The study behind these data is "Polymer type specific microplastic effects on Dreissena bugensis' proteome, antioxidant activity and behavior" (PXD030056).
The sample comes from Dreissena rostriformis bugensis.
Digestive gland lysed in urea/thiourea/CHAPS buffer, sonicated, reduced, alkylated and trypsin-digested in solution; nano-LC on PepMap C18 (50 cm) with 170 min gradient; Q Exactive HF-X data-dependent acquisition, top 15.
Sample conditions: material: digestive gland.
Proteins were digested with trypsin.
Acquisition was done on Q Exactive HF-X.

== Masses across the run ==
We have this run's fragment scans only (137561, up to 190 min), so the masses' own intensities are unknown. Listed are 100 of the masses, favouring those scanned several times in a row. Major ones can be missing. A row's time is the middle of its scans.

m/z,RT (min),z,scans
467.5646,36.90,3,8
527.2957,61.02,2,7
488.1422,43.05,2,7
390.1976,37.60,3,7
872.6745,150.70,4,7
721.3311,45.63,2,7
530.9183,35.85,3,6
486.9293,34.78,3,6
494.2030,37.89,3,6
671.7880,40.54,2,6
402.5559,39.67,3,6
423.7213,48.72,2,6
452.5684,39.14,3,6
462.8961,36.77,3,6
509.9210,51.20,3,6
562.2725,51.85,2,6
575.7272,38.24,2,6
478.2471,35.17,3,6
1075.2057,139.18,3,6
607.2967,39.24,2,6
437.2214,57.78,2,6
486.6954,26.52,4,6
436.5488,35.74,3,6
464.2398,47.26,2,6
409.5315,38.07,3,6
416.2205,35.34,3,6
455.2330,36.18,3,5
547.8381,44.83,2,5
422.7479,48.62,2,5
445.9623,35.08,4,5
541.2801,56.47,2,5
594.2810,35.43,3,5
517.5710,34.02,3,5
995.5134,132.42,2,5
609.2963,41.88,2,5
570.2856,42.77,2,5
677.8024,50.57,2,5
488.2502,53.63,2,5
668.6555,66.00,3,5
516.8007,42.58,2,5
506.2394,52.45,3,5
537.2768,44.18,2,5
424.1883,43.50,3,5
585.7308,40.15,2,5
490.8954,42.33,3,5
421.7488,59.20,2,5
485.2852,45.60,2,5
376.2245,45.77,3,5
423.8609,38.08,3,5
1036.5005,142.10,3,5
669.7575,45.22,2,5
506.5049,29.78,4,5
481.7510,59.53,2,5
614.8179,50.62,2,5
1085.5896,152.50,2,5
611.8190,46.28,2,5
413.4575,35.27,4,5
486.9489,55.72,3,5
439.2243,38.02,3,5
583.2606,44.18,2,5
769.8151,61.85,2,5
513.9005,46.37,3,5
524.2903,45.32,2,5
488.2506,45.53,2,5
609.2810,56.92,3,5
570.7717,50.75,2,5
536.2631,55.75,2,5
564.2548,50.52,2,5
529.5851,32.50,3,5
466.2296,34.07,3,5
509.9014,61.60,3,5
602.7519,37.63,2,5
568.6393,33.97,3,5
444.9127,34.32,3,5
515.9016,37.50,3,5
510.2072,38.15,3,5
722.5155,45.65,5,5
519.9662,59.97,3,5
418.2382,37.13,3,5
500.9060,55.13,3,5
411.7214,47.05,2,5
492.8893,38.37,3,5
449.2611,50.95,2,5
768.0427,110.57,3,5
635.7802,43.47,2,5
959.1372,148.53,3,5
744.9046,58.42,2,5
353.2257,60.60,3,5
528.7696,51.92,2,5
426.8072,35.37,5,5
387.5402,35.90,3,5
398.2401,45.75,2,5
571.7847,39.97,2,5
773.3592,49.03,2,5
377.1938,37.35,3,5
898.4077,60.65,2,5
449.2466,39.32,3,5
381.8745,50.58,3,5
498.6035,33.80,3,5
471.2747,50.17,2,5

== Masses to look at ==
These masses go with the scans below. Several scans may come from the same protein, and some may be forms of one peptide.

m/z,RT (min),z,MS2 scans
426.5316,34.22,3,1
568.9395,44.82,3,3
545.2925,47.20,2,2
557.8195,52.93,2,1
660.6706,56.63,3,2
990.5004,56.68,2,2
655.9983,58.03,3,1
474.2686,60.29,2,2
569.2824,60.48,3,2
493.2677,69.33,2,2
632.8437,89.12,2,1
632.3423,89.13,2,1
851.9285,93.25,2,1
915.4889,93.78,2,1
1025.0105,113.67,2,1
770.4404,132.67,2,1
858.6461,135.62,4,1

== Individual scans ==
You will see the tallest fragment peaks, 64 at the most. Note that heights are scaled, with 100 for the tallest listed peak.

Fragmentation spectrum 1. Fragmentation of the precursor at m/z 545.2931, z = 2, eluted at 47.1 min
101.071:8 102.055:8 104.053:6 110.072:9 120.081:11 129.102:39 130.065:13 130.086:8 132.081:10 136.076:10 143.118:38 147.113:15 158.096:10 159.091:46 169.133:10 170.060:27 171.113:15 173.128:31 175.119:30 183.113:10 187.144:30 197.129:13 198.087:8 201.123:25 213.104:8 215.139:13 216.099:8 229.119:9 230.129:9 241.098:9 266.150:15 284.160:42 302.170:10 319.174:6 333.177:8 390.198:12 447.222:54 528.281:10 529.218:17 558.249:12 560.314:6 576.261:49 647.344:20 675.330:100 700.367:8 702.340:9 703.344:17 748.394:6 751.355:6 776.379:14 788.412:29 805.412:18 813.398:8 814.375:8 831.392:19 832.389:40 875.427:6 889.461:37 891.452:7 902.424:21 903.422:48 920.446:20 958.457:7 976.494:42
Interpretation: ISTIVQ[+0.9840]GGGEK [near certain]
Annotated peaks:
102.055,imm E
129.102,y1-H2O
130.086,y1-NH3
147.113,y1
173.128,a2
183.113,b2-H2O
201.123,b2
284.160,b3-H2O
302.170,b3
333.177,y3
390.198,y4
447.222,y5
558.249,y6-H2O
576.261,y6
675.330,y7
788.412,y8
889.461,y9
976.494,y10

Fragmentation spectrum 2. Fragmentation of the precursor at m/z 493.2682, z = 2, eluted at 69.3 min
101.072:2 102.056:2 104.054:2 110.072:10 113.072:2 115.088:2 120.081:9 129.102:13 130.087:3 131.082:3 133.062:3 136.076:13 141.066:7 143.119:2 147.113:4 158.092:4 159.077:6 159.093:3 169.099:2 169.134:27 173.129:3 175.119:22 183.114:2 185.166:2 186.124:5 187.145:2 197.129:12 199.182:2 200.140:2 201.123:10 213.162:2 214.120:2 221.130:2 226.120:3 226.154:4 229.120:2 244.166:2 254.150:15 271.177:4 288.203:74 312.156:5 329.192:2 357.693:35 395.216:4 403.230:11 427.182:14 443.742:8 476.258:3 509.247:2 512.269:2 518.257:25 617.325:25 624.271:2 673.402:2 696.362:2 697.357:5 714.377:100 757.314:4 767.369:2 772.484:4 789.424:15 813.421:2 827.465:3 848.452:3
Interpretation: GTIPVDDLR [near certain]
Annotated peaks:
131.082,a2
141.066,b2-H2O
158.092,y1-NH3
159.077,b2
169.134,internal PV-CO
175.119,y1
197.129,internal PV
201.123,internal DL-CO
229.120,internal DL
244.166,a3
254.150,b3-H2O
271.177,y2-NH3
288.203,y2
312.156,internal PVD
357.693,y6++
403.230,y3
427.182,internal PVDD
518.257,y4
617.325,y5
696.362,y6-H2O
697.357,y6-NH3
714.377,y6
827.465,y7

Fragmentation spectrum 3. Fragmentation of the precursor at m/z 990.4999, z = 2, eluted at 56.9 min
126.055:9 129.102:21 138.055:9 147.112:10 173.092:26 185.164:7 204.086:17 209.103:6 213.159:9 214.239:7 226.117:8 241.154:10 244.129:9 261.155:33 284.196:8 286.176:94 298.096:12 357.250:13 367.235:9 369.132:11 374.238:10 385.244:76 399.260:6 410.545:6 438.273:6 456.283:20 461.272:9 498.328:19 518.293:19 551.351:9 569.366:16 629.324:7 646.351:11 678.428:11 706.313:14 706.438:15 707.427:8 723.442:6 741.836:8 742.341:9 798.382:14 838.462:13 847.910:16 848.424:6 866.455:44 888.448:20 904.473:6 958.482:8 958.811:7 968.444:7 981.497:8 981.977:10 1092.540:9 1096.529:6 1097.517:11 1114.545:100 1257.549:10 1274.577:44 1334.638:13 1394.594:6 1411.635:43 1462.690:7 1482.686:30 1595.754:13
Interpretation: TAIVIGHC[+71.0371]PEGGQQGSLNK [toss-up]
Annotated peaks:
129.102,y1-H2O
147.112,y1
173.092,b2
185.164,internal IV-CO
213.159,internal IV
244.129,y2-NH3
261.155,y2
284.196,internal AIV
286.176,b3
357.250,a4
367.235,b4-H2O
369.132,internal GHC[+71.0371]
374.238,y3
385.244,b4
461.272,y4
498.328,b5
518.293,y5
629.324,y6-NH3
646.351,y6
741.836,y14++
742.341,y14++ 13C
798.382,y15++
838.462,a8
847.910,y16++
866.455,b8
888.448,y9
981.497,precursor-H2O++
981.977,precursor-NH3++
1092.540,b10
1096.529,y11-H2O
1097.517,y11-NH3
1114.545,y11
1334.638,b13
1462.690,b14
1482.686,y14
1595.754,y15

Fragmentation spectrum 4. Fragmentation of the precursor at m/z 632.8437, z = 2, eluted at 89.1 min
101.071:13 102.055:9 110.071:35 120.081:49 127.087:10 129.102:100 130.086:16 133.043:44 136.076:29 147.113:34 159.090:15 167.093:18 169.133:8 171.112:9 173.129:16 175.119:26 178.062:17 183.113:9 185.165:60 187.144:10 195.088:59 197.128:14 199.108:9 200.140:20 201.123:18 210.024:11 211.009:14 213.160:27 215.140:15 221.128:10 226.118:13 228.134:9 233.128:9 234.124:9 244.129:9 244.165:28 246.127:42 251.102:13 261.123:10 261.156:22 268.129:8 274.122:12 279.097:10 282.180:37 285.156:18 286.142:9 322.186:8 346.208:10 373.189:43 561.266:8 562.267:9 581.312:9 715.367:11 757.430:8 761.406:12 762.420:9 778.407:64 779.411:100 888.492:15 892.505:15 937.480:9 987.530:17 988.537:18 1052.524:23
Interpretation: LVC[+57.0215]IPTSFQAK via the M+1 peak [near certain]
Annotated peaks:
101.071,imm Q
120.081,imm F
129.102,y1-H2O
130.086,y1-NH3
133.043,imm C(cam)
147.113,y1
185.165,a2
200.140,y2-H2O
201.123,y2-NH3
213.160,b2
268.129,internal PTS-H2O
286.142,internal PTS
346.208,y3
373.189,b3
561.266,internal PTSFQ
562.267,internal PTSFQ 13C
778.407,y7
779.411,y7 13C

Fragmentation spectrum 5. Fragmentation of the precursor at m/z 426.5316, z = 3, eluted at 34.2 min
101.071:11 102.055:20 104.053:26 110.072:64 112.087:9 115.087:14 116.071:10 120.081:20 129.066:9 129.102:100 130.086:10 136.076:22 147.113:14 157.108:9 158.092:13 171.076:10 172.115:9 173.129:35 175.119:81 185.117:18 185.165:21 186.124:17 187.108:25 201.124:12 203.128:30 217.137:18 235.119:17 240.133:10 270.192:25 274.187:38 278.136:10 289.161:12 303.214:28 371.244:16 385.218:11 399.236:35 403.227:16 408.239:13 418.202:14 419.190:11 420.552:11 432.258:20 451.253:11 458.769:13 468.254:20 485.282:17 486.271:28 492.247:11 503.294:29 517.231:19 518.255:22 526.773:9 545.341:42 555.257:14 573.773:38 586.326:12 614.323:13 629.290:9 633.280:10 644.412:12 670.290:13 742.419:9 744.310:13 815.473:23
Interpretation: MIRDEDDEVR [near certain]
Annotated peaks:
102.055,imm E
104.053,imm M
112.087,imm R-NH3
157.108,y1-H2O
158.092,y1-NH3
175.119,y1
217.137,a2
274.187,y2
385.218,y3-H2O
403.227,y3
517.231,y8++
518.255,y4
573.773,y9++
633.280,y5
744.310,y6-H2O

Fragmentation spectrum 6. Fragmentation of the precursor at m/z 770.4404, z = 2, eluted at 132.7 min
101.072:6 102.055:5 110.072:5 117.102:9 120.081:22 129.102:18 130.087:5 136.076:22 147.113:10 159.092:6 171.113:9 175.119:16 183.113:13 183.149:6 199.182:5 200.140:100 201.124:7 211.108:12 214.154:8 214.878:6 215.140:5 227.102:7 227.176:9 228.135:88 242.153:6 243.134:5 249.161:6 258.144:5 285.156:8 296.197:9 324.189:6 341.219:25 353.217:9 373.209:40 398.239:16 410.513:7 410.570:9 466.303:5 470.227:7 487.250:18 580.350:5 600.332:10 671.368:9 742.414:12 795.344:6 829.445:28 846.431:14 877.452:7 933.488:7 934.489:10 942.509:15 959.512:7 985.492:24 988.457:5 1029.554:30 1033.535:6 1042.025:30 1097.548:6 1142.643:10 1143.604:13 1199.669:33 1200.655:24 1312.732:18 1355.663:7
Interpretation: NILGLSLSAALNPEK [near certain]
Annotated peaks:
102.055,imm E
129.102,y1-H2O
130.087,y1-NH3
147.113,y1
171.113,internal LG
183.113,internal LS-H2O
199.182,internal IL-CO
200.140,a2
201.124,internal LS
211.108,b2-NH3
227.102,internal PE
227.176,internal IL
228.135,b2
258.144,y2-H2O
324.189,b3-NH3
341.219,b3
373.209,y3
398.239,b4
470.227,y4-NH3
487.250,y4
580.350,b6-H2O
600.332,y5
671.368,y6
742.414,y7
829.445,y8
942.509,y9
1029.554,y10
1142.643,y11
1199.669,y12
1312.732,y13

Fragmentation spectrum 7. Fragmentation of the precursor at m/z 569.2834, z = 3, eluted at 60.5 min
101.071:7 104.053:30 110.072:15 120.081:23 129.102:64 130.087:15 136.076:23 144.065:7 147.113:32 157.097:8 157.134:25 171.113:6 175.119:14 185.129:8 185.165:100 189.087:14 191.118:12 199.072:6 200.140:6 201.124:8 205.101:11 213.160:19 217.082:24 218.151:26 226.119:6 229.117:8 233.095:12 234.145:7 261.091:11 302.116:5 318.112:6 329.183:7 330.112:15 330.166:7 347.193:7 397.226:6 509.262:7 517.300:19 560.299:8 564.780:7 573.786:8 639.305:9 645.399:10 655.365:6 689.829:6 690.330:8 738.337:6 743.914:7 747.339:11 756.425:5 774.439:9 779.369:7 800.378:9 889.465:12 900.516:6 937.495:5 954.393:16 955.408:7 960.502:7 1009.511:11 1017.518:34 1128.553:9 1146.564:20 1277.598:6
Interpretation: unassigned

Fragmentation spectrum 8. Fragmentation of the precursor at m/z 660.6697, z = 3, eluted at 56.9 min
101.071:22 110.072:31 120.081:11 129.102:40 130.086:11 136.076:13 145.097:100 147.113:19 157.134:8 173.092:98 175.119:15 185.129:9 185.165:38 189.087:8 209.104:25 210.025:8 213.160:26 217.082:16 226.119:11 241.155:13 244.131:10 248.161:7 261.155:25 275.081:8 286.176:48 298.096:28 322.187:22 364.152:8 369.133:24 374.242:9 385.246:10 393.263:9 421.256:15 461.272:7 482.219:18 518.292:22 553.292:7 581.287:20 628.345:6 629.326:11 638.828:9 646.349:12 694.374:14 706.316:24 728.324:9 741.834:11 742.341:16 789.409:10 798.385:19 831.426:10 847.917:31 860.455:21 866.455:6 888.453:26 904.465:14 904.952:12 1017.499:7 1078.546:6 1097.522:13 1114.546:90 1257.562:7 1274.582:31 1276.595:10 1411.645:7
Interpretation: TAIVIGHC[+71.0371]PEGGQQGSLNK [likely]
Annotated peaks:
101.071,imm Q
110.072,imm H
129.102,y1-H2O
130.086,y1-NH3
145.097,a2
147.113,y1
157.134,internal AI-CO
173.092,b2
185.129,internal AI
185.165,internal IV-CO
213.160,internal IV
244.131,y2-NH3
261.155,y2
286.176,b3
369.133,internal GHC[+71.0371]
374.242,y3
385.246,b4
461.272,y4
482.219,internal IGHC[+71.0371]
518.292,y5
628.345,y6-H2O
629.326,y6-NH3
646.349,y6
741.834,y14++
742.341,y14++ 13C
798.385,y15++
831.426,y8
847.917,y16++
866.455,b8
888.453,y9
904.465,y17++
1017.499,y10
1097.522,y11-NH3
1114.546,y11

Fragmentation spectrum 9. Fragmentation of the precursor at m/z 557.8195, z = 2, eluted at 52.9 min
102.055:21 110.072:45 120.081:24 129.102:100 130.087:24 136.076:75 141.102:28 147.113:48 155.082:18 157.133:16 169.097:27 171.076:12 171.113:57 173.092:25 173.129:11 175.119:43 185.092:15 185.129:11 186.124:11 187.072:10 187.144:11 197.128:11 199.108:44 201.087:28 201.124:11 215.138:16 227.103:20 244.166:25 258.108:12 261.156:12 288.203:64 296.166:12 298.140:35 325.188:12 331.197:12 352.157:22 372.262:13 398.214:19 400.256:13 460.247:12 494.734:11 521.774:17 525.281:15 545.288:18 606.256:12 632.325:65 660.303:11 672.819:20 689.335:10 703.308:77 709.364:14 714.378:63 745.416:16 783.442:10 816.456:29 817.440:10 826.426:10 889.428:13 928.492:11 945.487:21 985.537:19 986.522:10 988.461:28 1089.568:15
Interpretation: KGTIPVDDLR via the M+1 peak [near certain]
Annotated peaks:
169.097,b2-NH3
175.119,y1
186.124,b2
288.203,y2
372.262,a4
400.256,b4
714.378,y6
826.426,b8
985.537,y9

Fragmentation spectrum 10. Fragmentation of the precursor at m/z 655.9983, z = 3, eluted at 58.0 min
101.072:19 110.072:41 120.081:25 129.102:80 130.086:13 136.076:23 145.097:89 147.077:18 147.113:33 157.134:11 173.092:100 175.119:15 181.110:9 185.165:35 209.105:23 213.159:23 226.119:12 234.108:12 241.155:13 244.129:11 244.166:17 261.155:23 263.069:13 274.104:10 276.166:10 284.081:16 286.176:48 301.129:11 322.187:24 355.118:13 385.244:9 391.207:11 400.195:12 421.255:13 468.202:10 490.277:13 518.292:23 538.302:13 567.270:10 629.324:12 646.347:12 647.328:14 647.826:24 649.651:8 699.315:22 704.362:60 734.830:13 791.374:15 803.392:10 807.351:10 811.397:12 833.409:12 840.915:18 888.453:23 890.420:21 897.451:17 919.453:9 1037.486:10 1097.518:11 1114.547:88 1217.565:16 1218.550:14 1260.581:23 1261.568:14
Interpretation: TAIVIGHC[+57.0215]PEGGQQGSLNK [near certain]
Annotated peaks:
101.072,imm Q
110.072,imm H
129.102,y1-H2O
130.086,y1-NH3
145.097,a2
147.113,y1
173.092,b2
185.165,internal IV-CO
213.159,internal IV
244.129,y2-NH3
261.155,y2
286.176,b3
355.118,internal GHC[+57.0215]
385.244,b4
468.202,internal IGHC[+57.0215]
518.292,y5
629.324,y6-NH3
646.347,y6
734.830,y14++
791.374,y15++
840.915,y16++
888.453,y9
897.451,y17++
1097.518,y11-NH3
1114.547,y11
Further peaks fit a co-eluting peptide: DGTFSC[+57.0215]VYHPK (2+), giving y2 244.166, b3 274.104, y6 803.392, y7 890.420, y8 1037.486

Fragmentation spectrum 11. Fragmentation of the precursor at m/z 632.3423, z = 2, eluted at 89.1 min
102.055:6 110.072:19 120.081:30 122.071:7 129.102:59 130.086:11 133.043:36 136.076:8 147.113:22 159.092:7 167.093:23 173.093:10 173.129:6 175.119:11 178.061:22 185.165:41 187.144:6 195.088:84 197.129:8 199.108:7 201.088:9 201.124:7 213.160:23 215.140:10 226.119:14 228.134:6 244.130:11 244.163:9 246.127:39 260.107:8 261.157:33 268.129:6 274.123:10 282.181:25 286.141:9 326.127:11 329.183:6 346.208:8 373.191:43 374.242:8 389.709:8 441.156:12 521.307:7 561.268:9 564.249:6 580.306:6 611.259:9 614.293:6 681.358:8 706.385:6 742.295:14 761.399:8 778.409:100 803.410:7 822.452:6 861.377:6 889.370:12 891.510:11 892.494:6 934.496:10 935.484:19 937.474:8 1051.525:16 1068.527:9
Interpretation: LVC[+57.0215]IPTSFQAK [near certain]
Annotated peaks:
120.081,imm F
129.102,y1-H2O
130.086,y1-NH3
133.043,imm C(cam)
147.113,y1
185.165,a2
201.124,y2-NH3
213.160,b2
268.129,internal PTS-H2O
286.141,internal PTS
329.183,y3-NH3
346.208,y3
373.191,b3
389.709,y7++
561.268,internal PTSFQ
580.306,y5
681.358,y6
778.409,y7
1051.525,y9

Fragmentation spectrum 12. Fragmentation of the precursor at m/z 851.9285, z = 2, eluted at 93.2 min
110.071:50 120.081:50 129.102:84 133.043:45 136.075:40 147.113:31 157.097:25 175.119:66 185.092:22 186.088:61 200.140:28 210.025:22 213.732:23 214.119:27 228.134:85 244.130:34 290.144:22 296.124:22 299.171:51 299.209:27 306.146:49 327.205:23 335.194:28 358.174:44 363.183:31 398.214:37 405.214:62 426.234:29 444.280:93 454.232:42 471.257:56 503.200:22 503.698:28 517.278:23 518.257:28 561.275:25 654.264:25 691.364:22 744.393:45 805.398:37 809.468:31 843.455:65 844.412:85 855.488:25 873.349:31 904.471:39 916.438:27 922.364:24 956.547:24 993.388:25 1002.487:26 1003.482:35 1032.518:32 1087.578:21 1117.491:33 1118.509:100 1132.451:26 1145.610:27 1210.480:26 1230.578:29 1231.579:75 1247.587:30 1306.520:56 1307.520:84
Interpretation: VAGVEC[+57.0215]MIVANDPTVK [near certain]
Annotated peaks:
129.102,y1-H2O
133.043,imm C(cam)
147.113,y1
200.140,a3
228.134,b3
299.209,a4
327.205,b4
444.280,y4
744.393,y7
843.455,y8
956.547,y9
1087.578,y10
1230.578,y11-NH3
Further peaks fit a co-eluting peptide: SGVNLIDSAPWYGHGK (2+), giving b3 244.130, b4 358.174, y4 398.214, b5 471.257, y5 561.275, y7 844.412

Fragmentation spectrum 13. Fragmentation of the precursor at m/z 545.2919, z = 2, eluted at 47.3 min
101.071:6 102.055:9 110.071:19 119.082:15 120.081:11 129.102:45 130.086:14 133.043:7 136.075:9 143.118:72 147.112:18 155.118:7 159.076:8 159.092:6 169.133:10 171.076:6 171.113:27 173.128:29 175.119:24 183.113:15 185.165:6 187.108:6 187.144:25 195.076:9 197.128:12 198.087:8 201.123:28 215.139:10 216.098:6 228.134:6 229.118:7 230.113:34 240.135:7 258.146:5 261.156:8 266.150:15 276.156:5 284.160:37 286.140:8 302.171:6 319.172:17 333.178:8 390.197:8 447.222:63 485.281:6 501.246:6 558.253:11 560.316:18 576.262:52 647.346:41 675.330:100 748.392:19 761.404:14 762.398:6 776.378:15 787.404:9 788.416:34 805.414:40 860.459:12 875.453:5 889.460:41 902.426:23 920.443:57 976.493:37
The same precursor as scan 1 and at about the same time. Shared peaks include scan 1's y3, y4, y5, y6, y7, y8, y9 and y10.
Interpretation: ISTIVQ[+0.9840]GGGEK [near certain]
Annotated peaks:
102.055,imm E
129.102,y1-H2O
130.086,y1-NH3
147.112,y1
173.128,a2
183.113,b2-H2O
187.144,internal TI-CO
197.128,internal TI-H2O
201.123,b2
215.139,internal TI
229.118,internal VQ[+0.9840]
258.146,y2-H2O
276.156,y2
284.160,b3-H2O
286.140,internal VQ[+0.9840]G
302.171,b3
333.178,y3
390.197,y4
447.222,y5
558.253,y6-H2O
576.262,y6
675.330,y7
788.416,y8
889.460,y9
976.493,y10

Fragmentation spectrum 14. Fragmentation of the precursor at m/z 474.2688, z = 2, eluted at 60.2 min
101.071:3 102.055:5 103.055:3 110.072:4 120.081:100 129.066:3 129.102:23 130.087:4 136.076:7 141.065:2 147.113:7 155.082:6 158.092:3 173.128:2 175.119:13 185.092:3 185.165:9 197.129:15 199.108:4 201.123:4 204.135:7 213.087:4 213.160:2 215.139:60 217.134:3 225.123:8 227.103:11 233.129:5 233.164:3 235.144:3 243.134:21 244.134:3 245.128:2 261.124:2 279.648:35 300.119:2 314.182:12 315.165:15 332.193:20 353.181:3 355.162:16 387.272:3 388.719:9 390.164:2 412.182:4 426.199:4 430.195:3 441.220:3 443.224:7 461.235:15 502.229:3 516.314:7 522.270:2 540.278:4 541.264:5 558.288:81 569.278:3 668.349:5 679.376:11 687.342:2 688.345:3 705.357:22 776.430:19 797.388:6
Interpretation: unassigned

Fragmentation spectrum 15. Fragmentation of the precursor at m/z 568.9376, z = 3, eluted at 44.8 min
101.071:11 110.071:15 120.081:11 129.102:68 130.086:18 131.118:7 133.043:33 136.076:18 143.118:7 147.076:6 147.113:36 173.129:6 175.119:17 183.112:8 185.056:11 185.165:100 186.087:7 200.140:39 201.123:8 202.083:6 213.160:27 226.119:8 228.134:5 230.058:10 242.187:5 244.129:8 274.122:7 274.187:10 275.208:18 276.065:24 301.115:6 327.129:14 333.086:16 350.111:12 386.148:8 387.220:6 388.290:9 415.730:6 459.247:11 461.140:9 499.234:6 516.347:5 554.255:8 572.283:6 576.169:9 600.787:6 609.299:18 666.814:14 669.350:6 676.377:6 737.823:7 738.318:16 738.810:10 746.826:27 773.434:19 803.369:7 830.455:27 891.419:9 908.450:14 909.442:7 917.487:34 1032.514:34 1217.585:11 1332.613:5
Interpretation: unidentified

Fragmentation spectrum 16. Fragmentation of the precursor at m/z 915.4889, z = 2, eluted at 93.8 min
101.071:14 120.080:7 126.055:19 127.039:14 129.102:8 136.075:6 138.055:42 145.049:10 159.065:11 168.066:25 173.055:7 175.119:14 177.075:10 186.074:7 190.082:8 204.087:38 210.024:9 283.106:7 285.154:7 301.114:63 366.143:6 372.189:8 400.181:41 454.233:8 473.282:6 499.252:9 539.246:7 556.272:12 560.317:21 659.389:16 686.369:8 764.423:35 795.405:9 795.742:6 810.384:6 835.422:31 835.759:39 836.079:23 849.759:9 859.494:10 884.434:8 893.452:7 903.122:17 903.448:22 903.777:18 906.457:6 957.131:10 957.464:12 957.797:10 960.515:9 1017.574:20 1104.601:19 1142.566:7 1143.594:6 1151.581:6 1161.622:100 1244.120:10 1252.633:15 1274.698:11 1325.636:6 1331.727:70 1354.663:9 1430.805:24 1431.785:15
Interpretation: DGQVVGIGSGTTVVSAVQR [near certain]
Annotated peaks:
101.071,imm Q
173.055,b2
175.119,y1
283.106,b3-H2O
285.154,internal GQV
301.114,b3
372.189,a4
400.181,b4
473.282,y4
499.252,b5
539.246,b6-NH3
556.272,b6
560.317,y5
659.389,y6
795.405,b9-H2O
859.494,y8
1017.574,y10
1104.601,y11
1161.622,y12
1274.698,y13
1331.727,y14
1430.805,y15

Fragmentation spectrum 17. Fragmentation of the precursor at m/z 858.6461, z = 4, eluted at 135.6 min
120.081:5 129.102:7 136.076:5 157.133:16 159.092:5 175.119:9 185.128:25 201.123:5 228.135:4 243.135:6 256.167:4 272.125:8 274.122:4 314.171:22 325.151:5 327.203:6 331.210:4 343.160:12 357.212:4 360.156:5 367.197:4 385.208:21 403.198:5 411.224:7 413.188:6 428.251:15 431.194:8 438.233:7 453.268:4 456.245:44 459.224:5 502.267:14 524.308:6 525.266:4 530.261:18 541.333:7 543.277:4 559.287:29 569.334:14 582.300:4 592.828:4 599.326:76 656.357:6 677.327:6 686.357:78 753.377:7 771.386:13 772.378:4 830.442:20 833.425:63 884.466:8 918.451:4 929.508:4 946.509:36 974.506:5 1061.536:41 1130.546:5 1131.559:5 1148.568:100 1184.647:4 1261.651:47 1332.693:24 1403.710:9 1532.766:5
Interpretation: AMALHVDDDKLKDWADEMDDDAVGTIPWEK via the M+2 peak [toss-up]
Annotated peaks:
129.102,y1-H2O
159.092,imm W
274.122,b3
456.245,y8-H2O++
559.287,y4
830.442,y7
929.508,y8

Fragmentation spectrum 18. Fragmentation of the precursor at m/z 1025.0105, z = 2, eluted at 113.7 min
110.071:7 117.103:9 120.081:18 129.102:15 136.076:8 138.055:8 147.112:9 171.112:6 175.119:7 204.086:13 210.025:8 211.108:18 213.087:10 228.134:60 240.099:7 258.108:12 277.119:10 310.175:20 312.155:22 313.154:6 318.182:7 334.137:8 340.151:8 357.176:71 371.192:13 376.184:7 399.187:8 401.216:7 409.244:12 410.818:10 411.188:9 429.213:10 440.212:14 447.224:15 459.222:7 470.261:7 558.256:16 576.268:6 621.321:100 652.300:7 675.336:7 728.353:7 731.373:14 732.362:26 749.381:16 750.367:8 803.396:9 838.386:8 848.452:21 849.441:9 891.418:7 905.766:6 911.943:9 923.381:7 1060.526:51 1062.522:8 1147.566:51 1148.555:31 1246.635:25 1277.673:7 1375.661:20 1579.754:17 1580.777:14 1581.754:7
Interpretation: VQELGFEVSPDVQPDVYK [near certain]
Annotated peaks:
120.081,imm F
129.102,y1-H2O
136.076,imm Y
147.112,y1
171.112,internal LG
211.108,b2-NH3
213.087,internal PD
228.134,b2
240.099,internal QE-H2O
258.108,internal QE
277.119,internal FE
310.175,y2
312.155,internal PDV
318.182,internal LGF
334.137,internal GFE
340.151,b3-NH3
357.176,b3
371.192,internal QEL
376.184,internal FEV
399.187,internal VSPD
409.244,y3
440.212,internal PDVQ
447.224,internal ELGF
470.261,b4
621.321,y5
731.373,y6-H2O
732.362,y6-NH3
749.381,y6
803.396,b7
848.452,y7
1060.526,y9
1147.566,y10
1246.635,y11
1375.661,y12
1579.754,y14

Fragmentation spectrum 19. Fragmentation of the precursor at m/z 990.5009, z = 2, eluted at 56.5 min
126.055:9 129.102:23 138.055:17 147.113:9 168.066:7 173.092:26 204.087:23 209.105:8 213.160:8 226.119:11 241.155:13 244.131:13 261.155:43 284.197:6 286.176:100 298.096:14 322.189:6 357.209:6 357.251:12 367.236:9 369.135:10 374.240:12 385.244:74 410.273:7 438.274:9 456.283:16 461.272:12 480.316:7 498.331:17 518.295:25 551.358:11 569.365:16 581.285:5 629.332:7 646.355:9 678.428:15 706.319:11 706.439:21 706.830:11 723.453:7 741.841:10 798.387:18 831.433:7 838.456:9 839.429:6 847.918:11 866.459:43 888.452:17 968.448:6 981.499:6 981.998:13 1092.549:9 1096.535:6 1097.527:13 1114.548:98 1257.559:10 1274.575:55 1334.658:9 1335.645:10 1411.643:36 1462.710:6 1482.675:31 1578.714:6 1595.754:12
Against scan 10, this peptide measures about 14.01 Da heavier. The peaks in common include that scan's b3, b4, y1, y2, y5, y6, y9 and y11. Shifted by that mass, divided by the ion's charge: that scan's y14++ to 741.841, y15++ to 798.387, y16++ to 847.918.
Interpretation: TAIVIGHC[+71.0371]PEGGQQGSLNK [likely]
Annotated peaks:
129.102,y1-H2O
147.113,y1
173.092,b2
213.160,internal IV
244.131,y2-NH3
261.155,y2
284.197,internal AIV
286.176,b3
357.251,a4
367.236,b4-H2O
369.135,internal GHC[+71.0371]
374.240,y3
385.244,b4
461.272,y4
480.316,b5-H2O
498.331,b5
518.295,y5
646.355,y6
741.841,y14++
798.387,y15++
831.433,y8
838.456,a8
847.918,y16++
866.459,b8
888.452,y9
981.499,precursor-H2O++
981.998,precursor-NH3++
1092.549,b10
1096.535,y11-H2O
1097.527,y11-NH3
1114.548,y11
1334.658,b13
1462.710,b14
1482.675,y14
1595.754,y15

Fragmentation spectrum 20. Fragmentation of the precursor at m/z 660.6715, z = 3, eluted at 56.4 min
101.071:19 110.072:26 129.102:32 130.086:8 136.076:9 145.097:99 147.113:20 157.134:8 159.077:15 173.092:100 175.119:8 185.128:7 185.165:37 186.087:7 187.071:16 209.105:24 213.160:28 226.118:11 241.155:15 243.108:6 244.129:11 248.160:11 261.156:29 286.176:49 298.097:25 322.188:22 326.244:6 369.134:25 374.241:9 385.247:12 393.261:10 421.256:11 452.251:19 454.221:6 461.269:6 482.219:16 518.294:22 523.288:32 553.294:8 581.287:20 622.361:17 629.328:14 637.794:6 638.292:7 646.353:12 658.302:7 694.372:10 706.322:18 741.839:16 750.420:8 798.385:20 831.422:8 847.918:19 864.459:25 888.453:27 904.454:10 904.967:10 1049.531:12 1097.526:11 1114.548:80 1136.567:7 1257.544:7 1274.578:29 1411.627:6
Relative to scan 10, this peptide measures about 14.02 Da heavier. Recurring here: scan 10's b3, b4, y1, y2, y5, y6, y9 and y11. Shifted by that mass, divided by the ion's charge: scan 10's y14++ to 741.839, y15++ to 798.385, y16++ to 847.918, y17++ to 904.454.
Interpretation: TAIVIGHC[+71.0371]PEGGQQGSLNK [likely]
Annotated peaks:
101.071,imm Q
110.072,imm H
129.102,y1-H2O
130.086,y1-NH3
145.097,a2
147.113,y1
157.134,internal AI-CO
159.077,internal EG-CO
173.092,b2
185.128,internal AI
185.165,internal IV-CO
186.087,internal GQ
187.071,internal EG
213.160,internal IV
243.108,internal GGQ
244.129,y2-NH3
261.156,y2
286.176,b3
326.244,internal IVI
369.134,internal GHC[+71.0371]
374.241,y3
385.247,b4
461.269,y4
482.219,internal IGHC[+71.0371]
518.294,y5
629.328,y6-NH3
646.353,y6
741.839,y14++
798.385,y15++
847.918,y16++
888.453,y9
904.454,y17++
1097.526,y11-NH3
1114.548,y11

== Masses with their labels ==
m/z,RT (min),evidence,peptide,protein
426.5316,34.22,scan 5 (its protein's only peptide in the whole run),MIRDEDDEVR,IPO4/5-like TPR repeats domain-containing protein (A0A9D4DXE8) (rests on one peptide)
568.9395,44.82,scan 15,not assigned,-
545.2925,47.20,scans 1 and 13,ISTIVQ[+0.9840]GGGEK,methylcrotonoyl-CoA carboxylase (A0A9D4QTR7)
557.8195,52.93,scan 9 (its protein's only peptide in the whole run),KGTIPVDDLR via the M+1 peak,EF-hand domain-containing protein (A0A9D4LXG4) (rests on one peptide)
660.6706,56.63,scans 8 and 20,TAIVIGHC[+71.0371]PEGGQQGSLNK (uncertain),"Profilin (A0A9D4I3M4), if the peptide is right"
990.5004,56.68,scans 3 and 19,TAIVIGHC[+71.0371]PEGGQQGSLNK (uncertain),"Profilin (A0A9D4I3M4), if the peptide is right"
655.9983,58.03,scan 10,TAIVIGHC[+57.0215]PEGGQQGSLNK,Profilin (A0A9D4I3M4)
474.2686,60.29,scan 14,not assigned,-
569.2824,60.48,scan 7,not assigned,-
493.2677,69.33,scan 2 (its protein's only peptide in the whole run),GTIPVDDLR,EF-hand domain-containing protein (A0A9D4LXG4) (rests on one peptide)
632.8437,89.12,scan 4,LVC[+57.0215]IPTSFQAK via the M+1 peak,ribose-5-phosphate isomerase (A0A9D4EMR7)
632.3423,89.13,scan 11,LVC[+57.0215]IPTSFQAK,ribose-5-phosphate isomerase (A0A9D4EMR7)
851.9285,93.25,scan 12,VAGVEC[+57.0215]MIVANDPTVK,methylcrotonoyl-CoA carboxylase (A0A9D4QTR7)
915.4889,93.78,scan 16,DGQVVGIGSGTTVVSAVQR,ribose-5-phosphate isomerase (A0A9D4EMR7)
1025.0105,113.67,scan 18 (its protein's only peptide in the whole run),VQELGFEVSPDVQPDVYK,Tyrosine specific protein phosphatases domain-containing protein (A0A9D4GT24) (rests on one peptide)
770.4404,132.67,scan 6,NILGLSLSAALNPEK,methylcrotonoyl-CoA carboxylase (A0A9D4QTR7)
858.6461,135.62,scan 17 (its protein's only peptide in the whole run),AMALHVDDDKLKDWADEMDDDAVGTIPWEK via the M+2 peak (uncertain),"EF-hand domain-containing protein (A0A9D4LXG4), if the peptide is right (rests on one peptide)"

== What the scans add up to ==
- Scans 1, 6, 12 and 13: 3 peptides of methylcrotonoyl-CoA carboxylase (DPMN_115868, A0A9D4QTR7, Dreissena polymorpha). These scans cover residues 48-58, 114-129 and 527-541 of its 551 residues.
- Scans 2 and 9: 2 peptides of EF-hand domain-containing protein (DPMN_030023, A0A9D4LXG4, Dreissena polymorpha). These scans cover residues 99-108 of its 149 residues. Scan 17 may belong here too.
- Scans 4, 11 and 16: 2 peptides of ribose-5-phosphate isomerase (DPMN_160415, A0A9D4EMR7, Dreissena polymorpha). These scans cover residues 22-40 and 52-62 of its 125 residues.